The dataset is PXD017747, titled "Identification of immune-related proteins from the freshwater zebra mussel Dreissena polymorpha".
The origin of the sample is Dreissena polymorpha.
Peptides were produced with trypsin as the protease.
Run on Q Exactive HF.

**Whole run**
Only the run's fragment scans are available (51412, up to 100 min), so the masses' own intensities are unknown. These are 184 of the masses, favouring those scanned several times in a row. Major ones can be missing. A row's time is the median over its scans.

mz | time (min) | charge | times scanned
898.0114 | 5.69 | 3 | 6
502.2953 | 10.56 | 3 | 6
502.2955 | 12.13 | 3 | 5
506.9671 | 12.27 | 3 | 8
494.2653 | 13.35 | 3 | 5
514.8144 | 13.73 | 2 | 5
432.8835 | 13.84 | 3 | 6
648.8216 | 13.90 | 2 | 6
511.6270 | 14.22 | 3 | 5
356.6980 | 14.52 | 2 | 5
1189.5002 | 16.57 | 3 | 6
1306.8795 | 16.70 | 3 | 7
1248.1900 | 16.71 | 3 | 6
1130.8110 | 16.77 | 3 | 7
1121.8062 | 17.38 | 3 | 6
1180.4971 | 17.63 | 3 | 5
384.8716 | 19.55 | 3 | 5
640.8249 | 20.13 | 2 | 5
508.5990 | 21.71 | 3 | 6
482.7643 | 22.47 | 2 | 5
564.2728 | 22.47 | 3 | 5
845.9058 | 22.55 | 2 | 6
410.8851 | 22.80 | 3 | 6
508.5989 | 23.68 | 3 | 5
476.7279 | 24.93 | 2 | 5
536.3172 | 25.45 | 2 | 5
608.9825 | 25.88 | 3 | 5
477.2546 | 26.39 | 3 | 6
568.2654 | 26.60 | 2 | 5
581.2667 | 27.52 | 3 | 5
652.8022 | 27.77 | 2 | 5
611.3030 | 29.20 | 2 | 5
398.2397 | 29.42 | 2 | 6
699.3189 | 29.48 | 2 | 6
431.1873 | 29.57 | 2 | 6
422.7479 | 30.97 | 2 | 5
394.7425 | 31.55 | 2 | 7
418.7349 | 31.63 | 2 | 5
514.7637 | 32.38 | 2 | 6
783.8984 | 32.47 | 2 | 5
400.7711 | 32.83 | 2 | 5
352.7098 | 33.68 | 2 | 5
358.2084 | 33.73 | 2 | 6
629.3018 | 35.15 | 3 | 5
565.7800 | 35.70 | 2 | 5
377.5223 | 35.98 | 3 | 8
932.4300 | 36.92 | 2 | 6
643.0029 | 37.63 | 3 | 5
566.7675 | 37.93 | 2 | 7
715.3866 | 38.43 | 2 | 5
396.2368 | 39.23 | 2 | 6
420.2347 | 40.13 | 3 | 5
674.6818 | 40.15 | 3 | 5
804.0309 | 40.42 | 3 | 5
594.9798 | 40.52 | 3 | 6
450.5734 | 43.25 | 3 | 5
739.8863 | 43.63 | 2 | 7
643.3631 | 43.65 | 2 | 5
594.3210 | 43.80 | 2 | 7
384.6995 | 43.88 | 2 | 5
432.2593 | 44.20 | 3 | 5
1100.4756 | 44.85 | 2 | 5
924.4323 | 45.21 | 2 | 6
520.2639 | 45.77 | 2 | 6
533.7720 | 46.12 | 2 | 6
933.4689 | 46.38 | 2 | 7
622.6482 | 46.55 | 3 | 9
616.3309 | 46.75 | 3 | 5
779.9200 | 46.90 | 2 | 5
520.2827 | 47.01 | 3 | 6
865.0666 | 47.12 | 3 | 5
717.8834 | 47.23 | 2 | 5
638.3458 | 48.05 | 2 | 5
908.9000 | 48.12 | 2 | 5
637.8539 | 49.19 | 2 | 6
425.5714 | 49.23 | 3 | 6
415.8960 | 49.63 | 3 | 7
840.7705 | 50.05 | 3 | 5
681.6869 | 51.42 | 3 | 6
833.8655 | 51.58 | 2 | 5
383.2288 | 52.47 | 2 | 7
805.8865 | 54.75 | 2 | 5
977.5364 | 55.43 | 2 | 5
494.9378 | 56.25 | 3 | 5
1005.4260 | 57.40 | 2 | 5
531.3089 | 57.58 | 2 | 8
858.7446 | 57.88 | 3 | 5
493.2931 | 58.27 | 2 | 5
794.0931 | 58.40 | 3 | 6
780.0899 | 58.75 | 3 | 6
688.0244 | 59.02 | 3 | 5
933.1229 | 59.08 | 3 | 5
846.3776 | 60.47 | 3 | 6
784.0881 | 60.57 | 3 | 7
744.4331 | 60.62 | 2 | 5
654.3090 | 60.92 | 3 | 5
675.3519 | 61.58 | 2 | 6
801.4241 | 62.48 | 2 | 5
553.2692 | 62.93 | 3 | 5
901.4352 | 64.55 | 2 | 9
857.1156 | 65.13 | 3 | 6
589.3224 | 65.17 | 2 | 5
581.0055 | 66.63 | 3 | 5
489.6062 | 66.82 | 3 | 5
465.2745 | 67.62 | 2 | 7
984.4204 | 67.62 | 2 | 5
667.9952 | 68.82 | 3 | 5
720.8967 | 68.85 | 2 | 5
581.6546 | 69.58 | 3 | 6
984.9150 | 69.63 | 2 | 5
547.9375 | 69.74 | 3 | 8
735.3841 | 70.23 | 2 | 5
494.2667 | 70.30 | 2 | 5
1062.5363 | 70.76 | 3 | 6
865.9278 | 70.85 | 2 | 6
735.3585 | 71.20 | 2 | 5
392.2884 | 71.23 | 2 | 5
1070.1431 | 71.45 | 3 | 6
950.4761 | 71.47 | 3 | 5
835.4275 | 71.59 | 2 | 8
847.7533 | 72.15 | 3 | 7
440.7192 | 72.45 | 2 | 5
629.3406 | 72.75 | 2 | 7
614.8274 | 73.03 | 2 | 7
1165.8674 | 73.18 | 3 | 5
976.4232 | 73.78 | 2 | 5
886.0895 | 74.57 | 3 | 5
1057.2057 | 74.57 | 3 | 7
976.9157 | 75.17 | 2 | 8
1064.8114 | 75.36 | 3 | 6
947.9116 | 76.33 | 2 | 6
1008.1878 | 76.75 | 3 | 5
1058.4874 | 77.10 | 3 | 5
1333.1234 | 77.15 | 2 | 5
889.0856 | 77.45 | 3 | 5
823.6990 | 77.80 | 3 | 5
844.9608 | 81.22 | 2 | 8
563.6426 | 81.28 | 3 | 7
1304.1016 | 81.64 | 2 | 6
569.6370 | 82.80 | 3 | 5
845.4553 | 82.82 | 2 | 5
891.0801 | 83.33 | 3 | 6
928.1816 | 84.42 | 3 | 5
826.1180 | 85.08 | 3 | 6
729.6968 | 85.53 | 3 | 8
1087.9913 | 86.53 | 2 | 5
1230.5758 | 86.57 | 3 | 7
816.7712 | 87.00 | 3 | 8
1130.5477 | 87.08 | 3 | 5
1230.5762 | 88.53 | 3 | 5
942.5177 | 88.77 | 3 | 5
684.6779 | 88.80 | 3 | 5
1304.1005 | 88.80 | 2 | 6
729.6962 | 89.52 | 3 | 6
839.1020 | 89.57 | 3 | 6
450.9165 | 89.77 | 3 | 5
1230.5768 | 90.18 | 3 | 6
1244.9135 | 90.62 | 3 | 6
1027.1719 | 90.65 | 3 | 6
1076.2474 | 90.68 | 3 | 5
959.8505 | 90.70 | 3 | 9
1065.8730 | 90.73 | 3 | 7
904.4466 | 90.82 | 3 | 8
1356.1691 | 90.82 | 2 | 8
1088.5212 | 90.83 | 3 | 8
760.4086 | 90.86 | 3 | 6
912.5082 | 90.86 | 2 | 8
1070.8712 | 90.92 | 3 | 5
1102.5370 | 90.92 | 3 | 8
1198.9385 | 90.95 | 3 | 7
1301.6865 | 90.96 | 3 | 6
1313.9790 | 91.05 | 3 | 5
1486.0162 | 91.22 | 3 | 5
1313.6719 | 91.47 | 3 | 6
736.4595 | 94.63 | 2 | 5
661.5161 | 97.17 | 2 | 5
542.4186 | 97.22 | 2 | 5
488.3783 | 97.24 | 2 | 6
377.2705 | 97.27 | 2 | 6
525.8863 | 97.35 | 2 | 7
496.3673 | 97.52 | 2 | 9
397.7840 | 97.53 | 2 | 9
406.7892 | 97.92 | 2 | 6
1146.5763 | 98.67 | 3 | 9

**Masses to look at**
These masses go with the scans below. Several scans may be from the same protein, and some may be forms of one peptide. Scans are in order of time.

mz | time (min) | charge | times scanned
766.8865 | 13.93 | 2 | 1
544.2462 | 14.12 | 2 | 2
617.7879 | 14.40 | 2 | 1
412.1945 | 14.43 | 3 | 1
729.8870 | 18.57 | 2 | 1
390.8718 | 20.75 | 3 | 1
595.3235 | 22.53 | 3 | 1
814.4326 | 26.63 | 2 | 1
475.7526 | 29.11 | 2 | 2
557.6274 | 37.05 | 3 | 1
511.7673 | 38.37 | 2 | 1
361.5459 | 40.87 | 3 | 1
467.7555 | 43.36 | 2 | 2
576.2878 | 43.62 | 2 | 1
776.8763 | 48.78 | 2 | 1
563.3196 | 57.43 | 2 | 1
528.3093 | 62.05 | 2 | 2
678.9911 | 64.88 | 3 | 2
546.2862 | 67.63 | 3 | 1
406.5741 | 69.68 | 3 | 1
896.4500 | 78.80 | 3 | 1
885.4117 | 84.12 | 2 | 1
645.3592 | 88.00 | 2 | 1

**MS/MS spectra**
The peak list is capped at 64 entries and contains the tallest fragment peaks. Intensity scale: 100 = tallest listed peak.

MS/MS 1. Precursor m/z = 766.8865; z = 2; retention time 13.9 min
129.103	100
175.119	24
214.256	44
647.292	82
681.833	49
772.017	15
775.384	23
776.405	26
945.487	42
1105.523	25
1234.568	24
First choice: AVKEC(cam)GLKPASGC(cam)R
Estimated probability: 0.99
From: Glycerol-3-phosphate dehydrogenase (DPMN_189351, A0A9D4DUQ8)
Peak annotations:
  647.29 y6
  681.83 y12(2+)
  945.49 y9
  1105.52 y10
  1234.57 y11
  175.12 y1
  775.38 y7

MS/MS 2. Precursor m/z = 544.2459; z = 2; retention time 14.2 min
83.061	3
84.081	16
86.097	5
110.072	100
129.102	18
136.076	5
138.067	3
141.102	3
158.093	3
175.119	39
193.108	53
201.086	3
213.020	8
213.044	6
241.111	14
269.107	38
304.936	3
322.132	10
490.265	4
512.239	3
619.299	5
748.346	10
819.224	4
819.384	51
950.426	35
First choice: HMAEETVDR
Estimated probability: 0.99
From: Glycerol-3-phosphate dehydrogenase (DPMN_189351, A0A9D4DUQ8)
Peak annotations:
  110.07 imm. H
  819.38 y7
  175.12 y1
  269.11 b2
  950.43 y8
  241.11 a2
  322.13 b3-H2O
  748.35 y6
  619.30 y5
  490.27 y4
  158.09 y1-NH3
  201.09 int AE

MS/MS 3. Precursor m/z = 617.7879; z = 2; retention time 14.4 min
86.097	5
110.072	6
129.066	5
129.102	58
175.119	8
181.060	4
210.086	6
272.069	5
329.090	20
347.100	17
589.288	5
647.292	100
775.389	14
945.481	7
Compared with scan 1, the neutral mass is about 298.20 Da lighter. The peaks in common include scan 1's y1, y6, y7 and y9.
First choice: EC(cam)GLKPASGC(cam)R
Estimated probability: 0.99
From: Glycerol-3-phosphate dehydrogenase (DPMN_189351, A0A9D4DUQ8)
Peak annotations:
  647.29 y6
  329.09 b3-H2O
  347.10 b3
  775.39 y7
  175.12 y1
  945.48 y9
  272.07 b2-H2O
  86.10 imm. L/I

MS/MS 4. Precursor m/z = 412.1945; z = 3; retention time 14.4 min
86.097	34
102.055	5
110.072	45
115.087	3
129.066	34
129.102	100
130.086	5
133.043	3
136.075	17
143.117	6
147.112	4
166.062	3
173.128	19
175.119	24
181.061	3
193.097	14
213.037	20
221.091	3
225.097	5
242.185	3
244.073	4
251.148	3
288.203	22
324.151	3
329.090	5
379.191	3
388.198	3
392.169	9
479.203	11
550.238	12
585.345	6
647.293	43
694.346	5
First choice: EC(cam)GLKPASGC(cam)R
Estimated probability: 0.99
From: Glycerol-3-phosphate dehydrogenase (DPMN_189351, A0A9D4DUQ8)
Peak annotations:
  647.29 y6
  86.10 imm. L/I
  175.12 y1
  550.24 y5
  479.20 y4
  392.17 y3
  102.06 a1
  329.09 b3-H2O
  379.19 y7-H2O(2+)
  388.20 y7(2+)
  324.15 y6(2+)
  133.04 imm. C(cam)

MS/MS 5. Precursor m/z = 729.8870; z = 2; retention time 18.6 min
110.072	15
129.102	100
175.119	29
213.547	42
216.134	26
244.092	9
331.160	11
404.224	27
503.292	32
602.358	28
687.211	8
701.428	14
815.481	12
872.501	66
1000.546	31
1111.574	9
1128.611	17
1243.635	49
First choice: SKDQQGNVVVTGAR
Estimated probability: 0.99
From: Glycerol-3-phosphate dehydrogenase (DPMN_189351, A0A9D4DUQ8)
Peak annotations:
  872.50 y9
  1243.64 y12
  503.29 y5
  1000.55 y10
  175.12 y1
  602.36 y6
  404.22 y4
  216.13 b2
  1128.61 y11
  701.43 y7
  331.16 b3
  1111.57 y11-NH3
  244.09 int DQ

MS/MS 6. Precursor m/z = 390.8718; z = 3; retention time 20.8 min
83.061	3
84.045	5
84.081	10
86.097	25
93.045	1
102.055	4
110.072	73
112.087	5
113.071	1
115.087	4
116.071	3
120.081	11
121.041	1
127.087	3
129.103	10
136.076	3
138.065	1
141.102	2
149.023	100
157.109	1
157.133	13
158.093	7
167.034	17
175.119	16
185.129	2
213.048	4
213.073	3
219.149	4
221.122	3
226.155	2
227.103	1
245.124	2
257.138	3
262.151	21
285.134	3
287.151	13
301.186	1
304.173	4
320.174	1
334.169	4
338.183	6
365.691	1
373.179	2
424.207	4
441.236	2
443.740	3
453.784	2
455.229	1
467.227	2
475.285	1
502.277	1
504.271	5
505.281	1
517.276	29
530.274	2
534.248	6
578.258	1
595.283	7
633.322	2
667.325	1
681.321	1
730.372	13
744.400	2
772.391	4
First choice: HFRPEIESR
Estimated probability: 0.99
From: NADH dehydrogenase [ubiquinone] flavoprotein 1, mitochondrial (DPMN_073525, A0A9D4BZA5)
Peak annotations:
  110.07 imm. H
  517.28 y8(2+)
  86.10 imm. L/I
  262.15 y2
  175.12 y1
  730.37 y6
  120.08 imm. F
  158.09 y1-NH3
  112.09 imm. R-NH3
  84.05 imm. E-H2O
  334.17 b5(2+)
  424.21 b3-NH3
  102.06 imm. E
  257.14 a2
  221.12 b3(2+)
  285.13 b2
  443.74 y7(2+)
  441.24 b3
  373.18 y3-H2O
  633.32 y5
  245.12 y2-NH3
  530.27 int FRPE
  667.33 b5
  365.69 y6(2+)
  455.23 b7(2+)
  227.10 int PE
  157.11 y1-H2O

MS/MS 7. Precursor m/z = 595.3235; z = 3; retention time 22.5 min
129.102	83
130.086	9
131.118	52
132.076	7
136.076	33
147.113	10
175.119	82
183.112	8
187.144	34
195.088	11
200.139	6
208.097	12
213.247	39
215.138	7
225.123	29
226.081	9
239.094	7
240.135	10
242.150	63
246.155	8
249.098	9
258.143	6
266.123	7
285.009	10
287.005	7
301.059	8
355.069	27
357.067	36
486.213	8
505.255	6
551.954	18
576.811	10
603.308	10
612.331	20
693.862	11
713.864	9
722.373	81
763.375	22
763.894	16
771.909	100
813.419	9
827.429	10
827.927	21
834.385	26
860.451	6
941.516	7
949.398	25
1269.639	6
First choice: LQVGYAGHKQEELRR
Estimated probability: 0.90
From: Uncharacterized protein (DPMN_099605, A0A9D4R7D9)
Peak annotations:
  771.91 y13(2+)
  175.12 y1
  722.37 y12(2+)
  242.15 b2
  136.08 imm. Y
  225.12 b2-NH3
  612.33 y10(2+)
  693.86 y11(2+)
  195.09 int GH
  827.43 y14-NH3(2+)
  576.81 y9(2+)
  713.86 y12-NH3(2+)
  813.42 y6-NH3
  941.52 y7-NH3
  266.12 int AGH

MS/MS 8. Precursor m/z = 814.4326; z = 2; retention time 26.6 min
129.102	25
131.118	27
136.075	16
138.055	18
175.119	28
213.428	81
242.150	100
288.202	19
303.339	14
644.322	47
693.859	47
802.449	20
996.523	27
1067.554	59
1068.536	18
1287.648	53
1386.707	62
Relative to scan 7, this peptide measures about 156.10 Da lighter. Shared peaks include scan 7's b2 and y1. Moved by the same mass, divided by the ion's charge: that scan's y12(2+) to 644.32 (y11(2+) here), y13(2+) to 693.86 (y12(2+) here).
First choice: LQVGYAGHKQEELR
Estimated probability: 0.99
From: Uncharacterized protein (DPMN_099605, A0A9D4R7D9)
Peak annotations:
  242.15 b2
  1386.71 y12
  1067.55 y9
  1287.65 y11
  644.32 y11(2+)
  693.86 y12(2+)
  175.12 y1
  996.52 y8
  802.45 y6
  288.20 y2
  136.08 imm. Y

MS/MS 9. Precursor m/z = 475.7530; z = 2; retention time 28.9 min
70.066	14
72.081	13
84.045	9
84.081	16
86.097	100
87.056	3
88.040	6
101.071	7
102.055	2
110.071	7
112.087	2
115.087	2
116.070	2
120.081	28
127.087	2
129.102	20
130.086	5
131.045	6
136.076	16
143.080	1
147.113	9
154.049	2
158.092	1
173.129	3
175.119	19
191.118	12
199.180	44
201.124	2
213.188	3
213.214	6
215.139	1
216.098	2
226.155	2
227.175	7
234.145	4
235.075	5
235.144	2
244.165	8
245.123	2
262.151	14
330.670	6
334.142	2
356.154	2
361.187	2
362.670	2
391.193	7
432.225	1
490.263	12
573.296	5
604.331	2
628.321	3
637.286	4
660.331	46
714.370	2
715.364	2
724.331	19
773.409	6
First choice: LLSM(ox)VESR
Estimated probability: 0.99
From: Uncharacterized protein (DPMN_099605, A0A9D4R7D9)
Peak annotations:
  86.10 imm. L/I
  660.33 y6-CH4SO
  199.18 a2
  724.33 y6
  175.12 y1
  262.15 y2
  72.08 imm. V
  490.26 y4
  84.05 imm. E-H2O
  391.19 y3
  227.18 b2
  330.67 y6-CH4SO(2+)
  235.08 int SM(ox)
  573.30 y5-CH4SO
  173.13 int LS-CO
  201.12 int LS
  245.12 y2-NH3
  102.06 imm. E
  334.14 int SM(ox)V
  112.09 imm. R-NH3
  362.67 y6(2+)
  158.09 y1-NH3

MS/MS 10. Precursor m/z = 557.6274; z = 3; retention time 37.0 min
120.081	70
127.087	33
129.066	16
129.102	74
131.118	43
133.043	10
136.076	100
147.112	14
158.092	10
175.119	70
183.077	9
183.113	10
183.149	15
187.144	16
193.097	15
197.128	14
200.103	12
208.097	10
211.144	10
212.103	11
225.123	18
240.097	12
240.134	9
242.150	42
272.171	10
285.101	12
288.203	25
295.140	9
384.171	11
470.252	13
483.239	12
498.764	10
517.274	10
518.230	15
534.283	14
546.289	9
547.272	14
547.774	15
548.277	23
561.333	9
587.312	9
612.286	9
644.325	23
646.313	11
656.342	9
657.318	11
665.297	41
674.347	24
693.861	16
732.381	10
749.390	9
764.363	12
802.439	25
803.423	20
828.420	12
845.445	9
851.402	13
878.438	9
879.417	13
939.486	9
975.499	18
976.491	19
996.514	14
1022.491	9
First choice: (carb)-LQVGYAGHKQEELR
Estimated probability: 0.35
Competing matches: something else 0.65
From: Uncharacterized protein (DPMN_099605, A0A9D4R7D9), if the peptide is right
Peak annotations:
  136.08 imm. Y
  129.10 a1
  175.12 y1
  288.20 y2
  802.44 y6
  674.35 y5
  644.33 y11(2+)
  129.07 int AG
  693.86 y12(2+)
  996.51 y8
  534.28 y9(2+)
  470.25 y7(2+)
  657.32 y5-NH3
  498.76 y8(2+)
  158.09 y1-NH3
  546.29 y4
  656.34 y5-H2O

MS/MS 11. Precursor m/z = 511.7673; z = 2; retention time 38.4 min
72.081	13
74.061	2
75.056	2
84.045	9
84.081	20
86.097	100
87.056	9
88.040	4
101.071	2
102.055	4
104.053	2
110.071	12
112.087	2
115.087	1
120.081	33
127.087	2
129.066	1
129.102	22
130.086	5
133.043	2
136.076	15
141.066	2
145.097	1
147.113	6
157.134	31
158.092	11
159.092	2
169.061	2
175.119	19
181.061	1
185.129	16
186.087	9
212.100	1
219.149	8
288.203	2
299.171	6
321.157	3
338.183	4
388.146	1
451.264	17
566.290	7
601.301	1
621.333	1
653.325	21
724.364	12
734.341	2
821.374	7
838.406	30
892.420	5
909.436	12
First choice: LANASDLYR
Estimated probability: 0.99
From: Uncharacterized protein (DPMN_099605, A0A9D4R7D9)
Peak annotations:
  86.10 imm. L/I
  157.13 a2
  838.41 y7
  653.33 y5
  175.12 y1
  451.26 y3
  185.13 b2
  136.08 imm. Y
  909.44 y8
  724.36 y6
  158.09 y1-NH3
  186.09 int AN
  87.06 imm. N
  821.37 y7-NH3
  566.29 y4
  299.17 b3
  892.42 y8-NH3
  88.04 imm. D
  338.18 y2
  321.16 y2-NH3
  112.09 imm. R-NH3
  388.15 int NASD

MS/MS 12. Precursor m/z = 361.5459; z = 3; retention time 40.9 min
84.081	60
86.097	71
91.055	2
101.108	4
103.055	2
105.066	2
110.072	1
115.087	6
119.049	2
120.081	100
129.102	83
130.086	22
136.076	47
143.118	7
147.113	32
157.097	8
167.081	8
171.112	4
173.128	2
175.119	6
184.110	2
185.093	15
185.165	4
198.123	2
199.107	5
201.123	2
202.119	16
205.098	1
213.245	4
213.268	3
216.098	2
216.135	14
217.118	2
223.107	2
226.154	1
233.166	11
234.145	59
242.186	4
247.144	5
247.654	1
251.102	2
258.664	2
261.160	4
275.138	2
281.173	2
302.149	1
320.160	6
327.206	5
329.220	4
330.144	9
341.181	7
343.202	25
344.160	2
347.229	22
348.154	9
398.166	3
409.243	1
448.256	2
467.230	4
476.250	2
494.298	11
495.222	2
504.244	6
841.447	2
First choice: LKPSYFLSK
Estimated probability: 0.98
From: Glycerol-3-phosphate dehydrogenase (DPMN_189351, A0A9D4DUQ8)
Peak annotations:
  120.08 imm. F
  129.10 y1-H2O
  86.10 imm. L/I
  84.08 imm. K-NH3
  234.15 y2
  136.08 imm. Y
  147.11 y1
  130.09 y1-NH3
  347.23 y3
  185.09 int PS
  216.14 y2-H2O
  494.30 y4
  233.17 int FL-CO
  330.14 int PSY-H2O
  348.15 int PSY
  157.10 int PS-CO
  167.08 int PS-H2O
  261.16 int FL
  242.19 b2
  329.22 y3-H2O
  101.11 imm. K
  841.45 y7
  173.13 int LS-CO
  251.10 int SY
  476.25 int KPSY
  223.11 int SY-CO
  217.12 y2-NH3
  495.22 int PSYF
  201.12 int LS
  226.15 int KP
  247.65 y4(2+)
  409.24 b4-NH3

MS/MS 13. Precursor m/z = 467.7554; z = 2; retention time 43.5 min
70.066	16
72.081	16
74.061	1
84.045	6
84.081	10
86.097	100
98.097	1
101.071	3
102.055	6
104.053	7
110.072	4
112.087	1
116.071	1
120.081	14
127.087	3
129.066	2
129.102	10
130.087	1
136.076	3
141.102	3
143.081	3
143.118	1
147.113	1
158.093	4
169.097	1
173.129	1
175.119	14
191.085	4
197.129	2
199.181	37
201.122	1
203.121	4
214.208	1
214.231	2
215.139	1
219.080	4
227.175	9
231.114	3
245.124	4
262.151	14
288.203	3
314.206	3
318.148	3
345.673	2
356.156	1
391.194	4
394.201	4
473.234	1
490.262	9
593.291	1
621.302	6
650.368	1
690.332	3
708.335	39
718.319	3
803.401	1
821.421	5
Against scan 9, the neutral mass is about 16.00 Da lighter. Recurring here: that scan's b2, y1, y2, y3 and y4. Moved by the same mass: that scan's y6 to 708.34.
First choice: LLSMVESR
Estimated probability: 0.99
From: Uncharacterized protein (DPMN_099605, A0A9D4R7D9)
Peak annotations:
  86.10 imm. L/I
  708.34 y6
  199.18 a2
  72.08 imm. V
  175.12 y1
  262.15 y2
  227.18 b2
  490.26 y4
  104.05 imm. M
  102.06 imm. E
  621.30 y5
  84.05 imm. E-H2O
  821.42 y7
  219.08 int SM
  203.12 int MV-CO
  158.09 y1-NH3
  245.12 y2-NH3
  191.09 int SM-CO
  391.19 y3
  231.11 int MV
  314.21 b3
  318.15 int SMV
  112.09 imm. R-NH3
  173.13 int LS-CO
  201.12 int LS
  803.40 y7-H2O
  473.23 y4-NH3

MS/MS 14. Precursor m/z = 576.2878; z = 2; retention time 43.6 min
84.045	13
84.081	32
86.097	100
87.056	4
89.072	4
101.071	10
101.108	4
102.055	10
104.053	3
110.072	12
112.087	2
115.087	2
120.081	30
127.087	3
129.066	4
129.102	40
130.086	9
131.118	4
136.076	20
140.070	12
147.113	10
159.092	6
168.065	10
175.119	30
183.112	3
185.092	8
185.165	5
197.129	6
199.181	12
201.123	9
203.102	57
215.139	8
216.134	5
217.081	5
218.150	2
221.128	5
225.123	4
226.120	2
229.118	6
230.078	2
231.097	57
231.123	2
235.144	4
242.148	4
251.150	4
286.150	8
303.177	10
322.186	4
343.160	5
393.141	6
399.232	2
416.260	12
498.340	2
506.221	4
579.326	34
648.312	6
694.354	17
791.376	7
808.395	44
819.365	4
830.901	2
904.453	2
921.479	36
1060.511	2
First choice: TEINDYIQR
Estimated probability: 0.99
From: Glycerol-3-phosphate dehydrogenase (DPMN_189351, A0A9D4DUQ8)
Peak annotations:
  86.10 imm. L/I
  203.10 a2
  231.10 b2
  808.40 y6
  921.48 y7
  579.33 y4
  175.12 y1
  136.08 imm. Y
  694.35 y5
  84.05 imm. E-H2O
  416.26 y3
  102.06 imm. E
  101.07 imm. Q
  303.18 y2
  286.15 y2-NH3
  393.14 int NDY
  343.16 int IND
  87.06 imm. N
  506.22 int INDY
  242.15 int IQ
  904.45 y7-NH3
  112.09 imm. R-NH3
  230.08 int ND
  399.23 y3-NH3

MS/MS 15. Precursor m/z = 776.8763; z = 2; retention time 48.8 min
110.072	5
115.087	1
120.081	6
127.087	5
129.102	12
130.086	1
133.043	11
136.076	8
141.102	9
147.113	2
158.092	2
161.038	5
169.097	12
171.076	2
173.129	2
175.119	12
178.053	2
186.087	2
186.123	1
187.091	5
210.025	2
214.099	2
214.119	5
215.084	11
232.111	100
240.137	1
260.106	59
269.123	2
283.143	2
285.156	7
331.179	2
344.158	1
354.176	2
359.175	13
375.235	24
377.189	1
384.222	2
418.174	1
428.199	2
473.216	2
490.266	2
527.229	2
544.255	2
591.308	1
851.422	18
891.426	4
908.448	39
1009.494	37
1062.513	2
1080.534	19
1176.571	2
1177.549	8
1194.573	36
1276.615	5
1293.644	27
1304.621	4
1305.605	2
First choice: C(cam)VVNATGPYTDSIR
Estimated probability: 0.99
From: Glycerol-3-phosphate dehydrogenase (DPMN_189351, A0A9D4DUQ8)
Peak annotations:
  232.11 a2
  260.11 b2
  908.45 y8
  1009.49 y9
  1194.57 y11
  1293.64 y12
  375.24 y3
  1080.53 y10
  851.42 y7
  359.18 b3
  175.12 y1
  133.04 a1
  1177.55 y11-NH3
  136.08 imm. Y
  285.16 int VNA
  214.12 int VN
  1276.62 y12-NH3
  891.43 y8-NH3
  1062.51 y10-H2O
  331.18 a3
  490.27 y4
  527.23 b5-NH3
  544.26 b5
  473.22 b4
  158.09 y1-NH3
  1176.57 y11-H2O
  186.09 int NA
  384.22 int VVNA
  186.12 int VN-CO
  591.31 y5
  344.16 int NATG

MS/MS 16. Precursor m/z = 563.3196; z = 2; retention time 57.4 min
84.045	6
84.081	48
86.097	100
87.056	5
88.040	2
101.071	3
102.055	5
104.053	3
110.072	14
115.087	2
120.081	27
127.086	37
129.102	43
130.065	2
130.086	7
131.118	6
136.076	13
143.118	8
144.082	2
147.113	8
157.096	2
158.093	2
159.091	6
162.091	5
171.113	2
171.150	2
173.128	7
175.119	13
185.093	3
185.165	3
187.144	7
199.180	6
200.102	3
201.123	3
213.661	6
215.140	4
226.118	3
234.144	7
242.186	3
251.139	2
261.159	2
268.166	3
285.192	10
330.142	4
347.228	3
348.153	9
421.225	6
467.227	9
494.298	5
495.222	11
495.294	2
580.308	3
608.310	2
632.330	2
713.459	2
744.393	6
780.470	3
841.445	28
Relative to scan 12, the neutral mass is about 43.01 Da heavier. The peaks in common include scan 12's y1, y2, y3, y4 and y7. Shifted by that mass: that scan's b2 to 285.19.
First choice: LK(carb)PSYFLSK
Estimated probability: 0.55
Competing matches: (carb)-LKPSYFLSK 0.35
From: Glycerol-3-phosphate dehydrogenase (DPMN_189351, A0A9D4DUQ8)
Peak annotations under the best match:
  86.10 imm. L/I
  84.08 imm. K-NH3
  129.10 y1-H2O
  841.45 y7
  120.08 imm. F
  136.08 imm. Y
  495.22 int PSYF
  285.19 b2
  348.15 int PSY
  147.11 y1
  234.14 y2
  173.13 int LS-CO
  130.09 y1-NH3
  744.39 y6
  421.23 y7(2+)
  494.30 y4
  330.14 int PSY-H2O
  185.09 int PS
  268.17 b2-NH3
  347.23 y3
  201.12 int LS
  261.16 int FL
  608.31 int PSYFL
  157.10 int PS-CO

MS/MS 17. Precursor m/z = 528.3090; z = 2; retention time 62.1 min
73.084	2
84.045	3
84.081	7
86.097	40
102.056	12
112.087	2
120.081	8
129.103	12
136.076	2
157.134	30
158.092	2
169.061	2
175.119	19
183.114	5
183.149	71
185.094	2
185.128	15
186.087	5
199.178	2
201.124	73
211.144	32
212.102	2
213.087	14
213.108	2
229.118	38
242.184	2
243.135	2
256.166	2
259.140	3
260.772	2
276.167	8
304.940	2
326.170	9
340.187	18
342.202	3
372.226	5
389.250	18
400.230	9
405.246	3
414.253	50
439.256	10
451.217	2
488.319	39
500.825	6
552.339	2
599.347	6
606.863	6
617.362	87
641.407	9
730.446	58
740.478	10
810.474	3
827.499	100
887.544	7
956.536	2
First choice: LS(fo)PIEVLTR
Estimated probability: 0.55
Competing matches: (fo)-LSPIEVLTR 0.35
From: NADPH:adrenodoxin oxidoreductase, mitochondrial (DPMN_025023, A0A9D4RBG0)
Peak annotations under the best match:
  827.50 y7
  617.36 y5
  201.12 a2
  183.15 int PI-CO
  730.45 y6
  414.25 y7(2+)
  86.10 imm. L/I
  488.32 y4
  229.12 b2
  211.14 int PI
  175.12 y1
  340.19 int PIE
  389.25 y3
  213.09 int S(fo)P
  102.06 imm. E
  439.26 b4
  326.17 b3
  276.17 y2
  599.35 y5-H2O
  372.23 y3-NH3
  259.14 y2-NH3
  84.05 imm. E-H2O
  810.47 y7-NH3
  405.25 y7-H2O(2+)
  342.20 int IEV
  552.34 int PIEVL
  158.09 y1-NH3
  112.09 imm. R-NH3
  185.09 int S(fo)P-CO
  243.14 int IE

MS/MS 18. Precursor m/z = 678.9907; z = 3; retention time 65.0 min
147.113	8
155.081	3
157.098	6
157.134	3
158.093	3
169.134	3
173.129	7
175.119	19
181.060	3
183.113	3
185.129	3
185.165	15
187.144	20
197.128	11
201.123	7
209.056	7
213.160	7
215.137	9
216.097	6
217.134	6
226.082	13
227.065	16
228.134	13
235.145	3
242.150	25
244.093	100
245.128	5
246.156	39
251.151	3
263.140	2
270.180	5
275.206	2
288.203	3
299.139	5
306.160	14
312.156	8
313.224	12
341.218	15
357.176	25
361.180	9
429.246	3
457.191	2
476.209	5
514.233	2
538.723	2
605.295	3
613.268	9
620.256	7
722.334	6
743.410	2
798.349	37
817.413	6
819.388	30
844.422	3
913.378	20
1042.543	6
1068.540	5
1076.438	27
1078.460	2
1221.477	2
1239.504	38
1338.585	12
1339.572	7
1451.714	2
First choice: DQLVGALVYYDGQHDDAR
Estimated probability: 0.99
From: Glycerol-3-phosphate dehydrogenase (DPMN_189351, A0A9D4DUQ8)
Peak annotations:
  244.09 b2
  246.16 y2
  1239.50 y10
  798.35 y7
  1076.44 y9
  357.18 b3
  242.15 int QL
  913.38 y8
  175.12 y1
  227.07 b2-NH3
  185.17 int LV-CO
  341.22 int QLV
  228.13 int VGA
  226.08 b2-H2O
  613.27 y5
  361.18 y3
  620.26 y10(2+)
  213.16 int LV
  216.10 a2
  157.10 int VG
  270.18 int LVG
  476.21 y4
  235.15 int VY-CO
  158.09 y1-NH3
  185.13 int AL
  157.13 int AL-CO
  263.14 int VY
  457.19 y8(2+)
  538.72 y9(2+)

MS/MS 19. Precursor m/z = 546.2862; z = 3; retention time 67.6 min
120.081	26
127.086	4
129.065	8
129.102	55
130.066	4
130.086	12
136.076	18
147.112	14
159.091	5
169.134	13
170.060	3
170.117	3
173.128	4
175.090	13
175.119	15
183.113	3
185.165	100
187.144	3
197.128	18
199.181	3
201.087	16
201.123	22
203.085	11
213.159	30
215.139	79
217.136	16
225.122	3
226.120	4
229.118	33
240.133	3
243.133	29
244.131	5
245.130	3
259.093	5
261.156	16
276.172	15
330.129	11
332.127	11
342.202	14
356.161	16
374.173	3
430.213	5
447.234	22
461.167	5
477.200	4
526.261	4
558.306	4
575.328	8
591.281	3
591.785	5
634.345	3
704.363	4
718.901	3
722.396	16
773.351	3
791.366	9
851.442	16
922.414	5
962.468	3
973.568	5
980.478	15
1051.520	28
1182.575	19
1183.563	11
First choice: IVEIMAEEFKWNK
Estimated probability: 0.99
From: Glycerol-3-phosphate dehydrogenase (DPMN_189351, A0A9D4DUQ8)
Peak annotations:
  185.17 a2
  215.14 int EI-CO
  129.10 y1-H2O
  229.12 int VE
  213.16 b2
  243.13 int EI
  1051.52 y8
  120.08 imm. F
  201.12 int VE-CO
  447.23 y3
  356.16 int EIM-H2O
  851.44 y6
  217.14 int IM-CO
  722.40 y5
  261.16 y2
  201.09 int AE
  980.48 y7
  276.17 int FK
  147.11 y1
  342.20 b3
  175.09 int MA-CO
  130.09 y1-NH3
  330.13 int AEE
  332.13 int MAE
  203.09 int MA
  575.33 y4
  159.09 imm. W
  259.09 int EE
  244.13 y2-NH3
  591.79 y9(2+)
  461.17 int MAEE
  477.20 int AEEF
  558.31 y4-NH3
  526.26 y8(2+)
  245.13 int IM
  374.17 int EIM
  225.12 int EI-H2O
  962.47 y7-H2O

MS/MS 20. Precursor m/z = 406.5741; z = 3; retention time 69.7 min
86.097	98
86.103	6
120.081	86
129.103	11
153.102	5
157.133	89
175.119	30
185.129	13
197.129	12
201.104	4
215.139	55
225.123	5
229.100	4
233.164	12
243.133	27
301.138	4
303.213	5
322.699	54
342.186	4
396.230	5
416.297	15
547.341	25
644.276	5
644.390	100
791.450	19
First choice: ALELFPMLKR
Estimated probability: 0.99
From: Glycerol-3-phosphate dehydrogenase (DPMN_189351, A0A9D4DUQ8)
Peak annotations:
  644.39 y5
  86.10 imm. L/I
  157.13 a2
  120.08 imm. F
  215.14 int LE-CO
  322.70 y5(2+)
  175.12 y1
  243.13 int LE
  547.34 y4
  791.45 y6
  416.30 y3
  185.13 b2
  303.21 y2
  225.12 int LE-H2O
  396.23 y6(2+)
  229.10 int PM
  201.10 int PM-CO
  342.19 int PML

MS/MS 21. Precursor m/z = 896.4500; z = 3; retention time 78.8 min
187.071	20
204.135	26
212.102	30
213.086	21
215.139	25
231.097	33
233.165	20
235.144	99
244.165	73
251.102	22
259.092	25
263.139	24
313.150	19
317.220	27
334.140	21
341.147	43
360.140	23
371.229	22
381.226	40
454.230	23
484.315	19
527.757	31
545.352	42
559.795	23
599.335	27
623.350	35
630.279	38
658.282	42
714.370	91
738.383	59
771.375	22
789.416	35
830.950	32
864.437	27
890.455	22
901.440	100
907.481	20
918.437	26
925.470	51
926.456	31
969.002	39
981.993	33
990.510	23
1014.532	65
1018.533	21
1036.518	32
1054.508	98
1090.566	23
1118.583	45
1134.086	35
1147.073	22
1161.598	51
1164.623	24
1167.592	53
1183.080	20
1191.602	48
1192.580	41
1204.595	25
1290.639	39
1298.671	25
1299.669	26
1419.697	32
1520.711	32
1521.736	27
First choice: GEFYNEASQVNVAIKEAYDAGLIGK isolated at M+1
Estimated probability: 0.70
Competing matches: GEFYNEASQVN(deam)VAIKEAYDAGLIGK 0.10; GEFYN(deam)EASQVNVAIKEAYDAGLIGK 0.05; something else 0.15
From: NADH dehydrogenase [ubiquinone] flavoprotein 1, mitochondrial (DPMN_073525, A0A9D4BZA5)
Peak annotations under the best match:
  244.17 y5(2+)
  1036.52 y10
  317.22 y3
  204.14 y2
  1164.62 y11
  1018.53 y10-H2O
  334.14 b3
  187.07 b2
  907.48 y9
Likely also present: KLEIDDPNELTEEFLYDELHPK, charge 3, m/z 896.44; its peaks: b3 371.23, y3 381.23, b4 484.32, b5 599.34, y5 623.35, b6 714.37, y7 901.44, b9 1054.51, y9 1161.60, b10 1167.59, y10 1290.64

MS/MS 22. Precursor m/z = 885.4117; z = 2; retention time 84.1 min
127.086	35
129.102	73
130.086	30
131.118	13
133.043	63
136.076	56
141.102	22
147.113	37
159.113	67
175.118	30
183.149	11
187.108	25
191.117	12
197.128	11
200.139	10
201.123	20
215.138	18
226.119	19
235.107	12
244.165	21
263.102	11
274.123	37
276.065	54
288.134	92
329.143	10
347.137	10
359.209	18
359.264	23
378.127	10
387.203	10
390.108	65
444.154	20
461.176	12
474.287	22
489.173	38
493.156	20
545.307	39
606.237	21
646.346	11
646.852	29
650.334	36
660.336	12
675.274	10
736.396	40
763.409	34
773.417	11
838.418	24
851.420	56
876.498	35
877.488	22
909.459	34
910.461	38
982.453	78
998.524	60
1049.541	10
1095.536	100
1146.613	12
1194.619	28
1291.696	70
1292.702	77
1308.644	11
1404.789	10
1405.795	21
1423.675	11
First choice: SVC(cam)DNVLMDFDDLVK
Estimated probability: 0.99
From: NADH dehydrogenase [ubiquinone] flavoprotein 1, mitochondrial (DPMN_073525, A0A9D4BZA5)
Peak annotations:
  1095.54 y9
  982.45 y8
  129.10 y1-H2O
  159.11 a2
  390.11 int C(cam)DN
  133.04 imm. C(cam)
  851.42 y7
  736.40 y6
  489.17 int VC(cam)DN
  147.11 y1
  130.09 y1-NH3
  1194.62 y10
  187.11 b2
  359.26 y3
  474.29 y4
  493.16 int DFDD
  444.15 b4-H2O
  1423.68 y12
  1308.64 y11
  347.14 b3
  378.13 int DFD
  329.14 int DNV
  675.27 b6

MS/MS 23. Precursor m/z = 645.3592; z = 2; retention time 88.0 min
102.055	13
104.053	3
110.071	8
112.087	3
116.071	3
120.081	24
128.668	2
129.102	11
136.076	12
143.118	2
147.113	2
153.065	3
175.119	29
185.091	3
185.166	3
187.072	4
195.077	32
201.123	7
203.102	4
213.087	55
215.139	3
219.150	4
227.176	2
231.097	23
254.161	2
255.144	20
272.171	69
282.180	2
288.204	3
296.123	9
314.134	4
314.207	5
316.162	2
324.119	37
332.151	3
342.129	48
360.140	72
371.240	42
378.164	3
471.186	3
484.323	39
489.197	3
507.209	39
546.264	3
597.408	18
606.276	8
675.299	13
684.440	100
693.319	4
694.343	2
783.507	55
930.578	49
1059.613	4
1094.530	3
First choice: (ac)-STEFVSILVPR
Estimated probability: 0.99
From: Serine/threonine-protein phosphatase (DPMN_012559, A0A9D4S2X8)
Peak annotations:
  684.44 y6
  360.14 b3
  272.17 y2
  213.09 b2-H2O
  783.51 y7
  930.58 y8
  342.13 b3-H2O
  371.24 y3
  507.21 b4
  484.32 y4
  175.12 y1
  120.08 imm. F
  231.10 b2
  255.14 y2-NH3
  597.41 y5
  102.06 a1
  675.30 b6-H2O
  606.28 b5
  201.12 int SI
  314.21 int SIL
  1059.61 y9
  203.10 a2
  112.09 imm. R-NH3
  378.16 int TEF
  489.20 b4-H2O
  227.18 int IL
  254.16 y2-H2O

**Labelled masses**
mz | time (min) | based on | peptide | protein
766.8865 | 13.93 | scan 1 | AVKEC(cam)GLKPASGC(cam)R | Glycerol-3-phosphate dehydrogenase (A0A9D4DUQ8)
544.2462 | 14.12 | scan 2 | HMAEETVDR | Glycerol-3-phosphate dehydrogenase (A0A9D4DUQ8)
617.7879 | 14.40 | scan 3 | EC(cam)GLKPASGC(cam)R | Glycerol-3-phosphate dehydrogenase (A0A9D4DUQ8)
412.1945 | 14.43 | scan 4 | EC(cam)GLKPASGC(cam)R | Glycerol-3-phosphate dehydrogenase (A0A9D4DUQ8)
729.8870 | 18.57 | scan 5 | SKDQQGNVVVTGAR | Glycerol-3-phosphate dehydrogenase (A0A9D4DUQ8)
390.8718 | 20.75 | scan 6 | HFRPEIESR | NADH dehydrogenase [ubiquinone] flavoprotein 1, mitochondrial (A0A9D4BZA5)
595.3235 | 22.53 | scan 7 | LQVGYAGHKQEELRR | Uncharacterized protein (A0A9D4R7D9)
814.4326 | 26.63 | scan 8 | LQVGYAGHKQEELR | Uncharacterized protein (A0A9D4R7D9)
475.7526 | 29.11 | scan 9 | LLSM(ox)VESR | Uncharacterized protein (A0A9D4R7D9)
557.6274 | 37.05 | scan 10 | (carb)-LQVGYAGHKQEELR (only a guess) | Uncharacterized protein (A0A9D4R7D9), if the peptide is right
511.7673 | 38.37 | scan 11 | LANASDLYR | Uncharacterized protein (A0A9D4R7D9)
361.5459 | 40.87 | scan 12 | LKPSYFLSK | Glycerol-3-phosphate dehydrogenase (A0A9D4DUQ8)
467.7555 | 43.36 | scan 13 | LLSMVESR | Uncharacterized protein (A0A9D4R7D9)
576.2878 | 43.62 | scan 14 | TEINDYIQR | Glycerol-3-phosphate dehydrogenase (A0A9D4DUQ8)
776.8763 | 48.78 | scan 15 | C(cam)VVNATGPYTDSIR | Glycerol-3-phosphate dehydrogenase (A0A9D4DUQ8)
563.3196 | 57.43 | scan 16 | LK(carb)PSYFLSK (site uncertain) | Glycerol-3-phosphate dehydrogenase (A0A9D4DUQ8)
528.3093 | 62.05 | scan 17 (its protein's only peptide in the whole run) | LS(fo)PIEVLTR (site uncertain) | NADPH:adrenodoxin oxidoreductase, mitochondrial (A0A9D4RBG0) (rests on one peptide)
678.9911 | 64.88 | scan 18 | DQLVGALVYYDGQHDDAR | Glycerol-3-phosphate dehydrogenase (A0A9D4DUQ8)
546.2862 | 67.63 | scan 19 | IVEIMAEEFKWNK | Glycerol-3-phosphate dehydrogenase (A0A9D4DUQ8)
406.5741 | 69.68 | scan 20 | ALELFPMLKR | Glycerol-3-phosphate dehydrogenase (A0A9D4DUQ8)
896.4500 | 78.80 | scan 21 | GEFYNEASQVNVAIKEAYDAGLIGK isolated at M+1 (uncertain) | NADH dehydrogenase [ubiquinone] flavoprotein 1, mitochondrial (A0A9D4BZA5)
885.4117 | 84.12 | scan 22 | SVC(cam)DNVLMDFDDLVK | NADH dehydrogenase [ubiquinone] flavoprotein 1, mitochondrial (A0A9D4BZA5)
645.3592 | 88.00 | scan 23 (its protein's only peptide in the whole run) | (ac)-STEFVSILVPR | Serine/threonine-protein phosphatase (A0A9D4S2X8) (rests on one peptide)

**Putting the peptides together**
- Scans 1, 2, 3, 4, 5, 12, 14, 15, 16, 18, 19 and 20: 10 peptides of Glycerol-3-phosphate dehydrogenase (DPMN_189351, A0A9D4DUQ8). These scans cover residues 190-198, 201-228, 256-269, 285-298, 442-464, 574-586 and 622-630 of its 667 residues.
- Scans 6, 21 and 22: 3 peptides of NADH dehydrogenase [ubiquinone] flavoprotein 1, mitochondrial (DPMN_073525, A0A9D4BZA5). These scans cover residues 132-156, 302-316 and 413-421 of its 432 residues.
- Scans 7, 8, 9, 11 and 13: 4 peptides of Uncharacterized protein (DPMN_099605, A0A9D4R7D9). These scans cover residues 13-27, 39-46 and 50-58 of its 84 residues. Scan 10 may belong here too.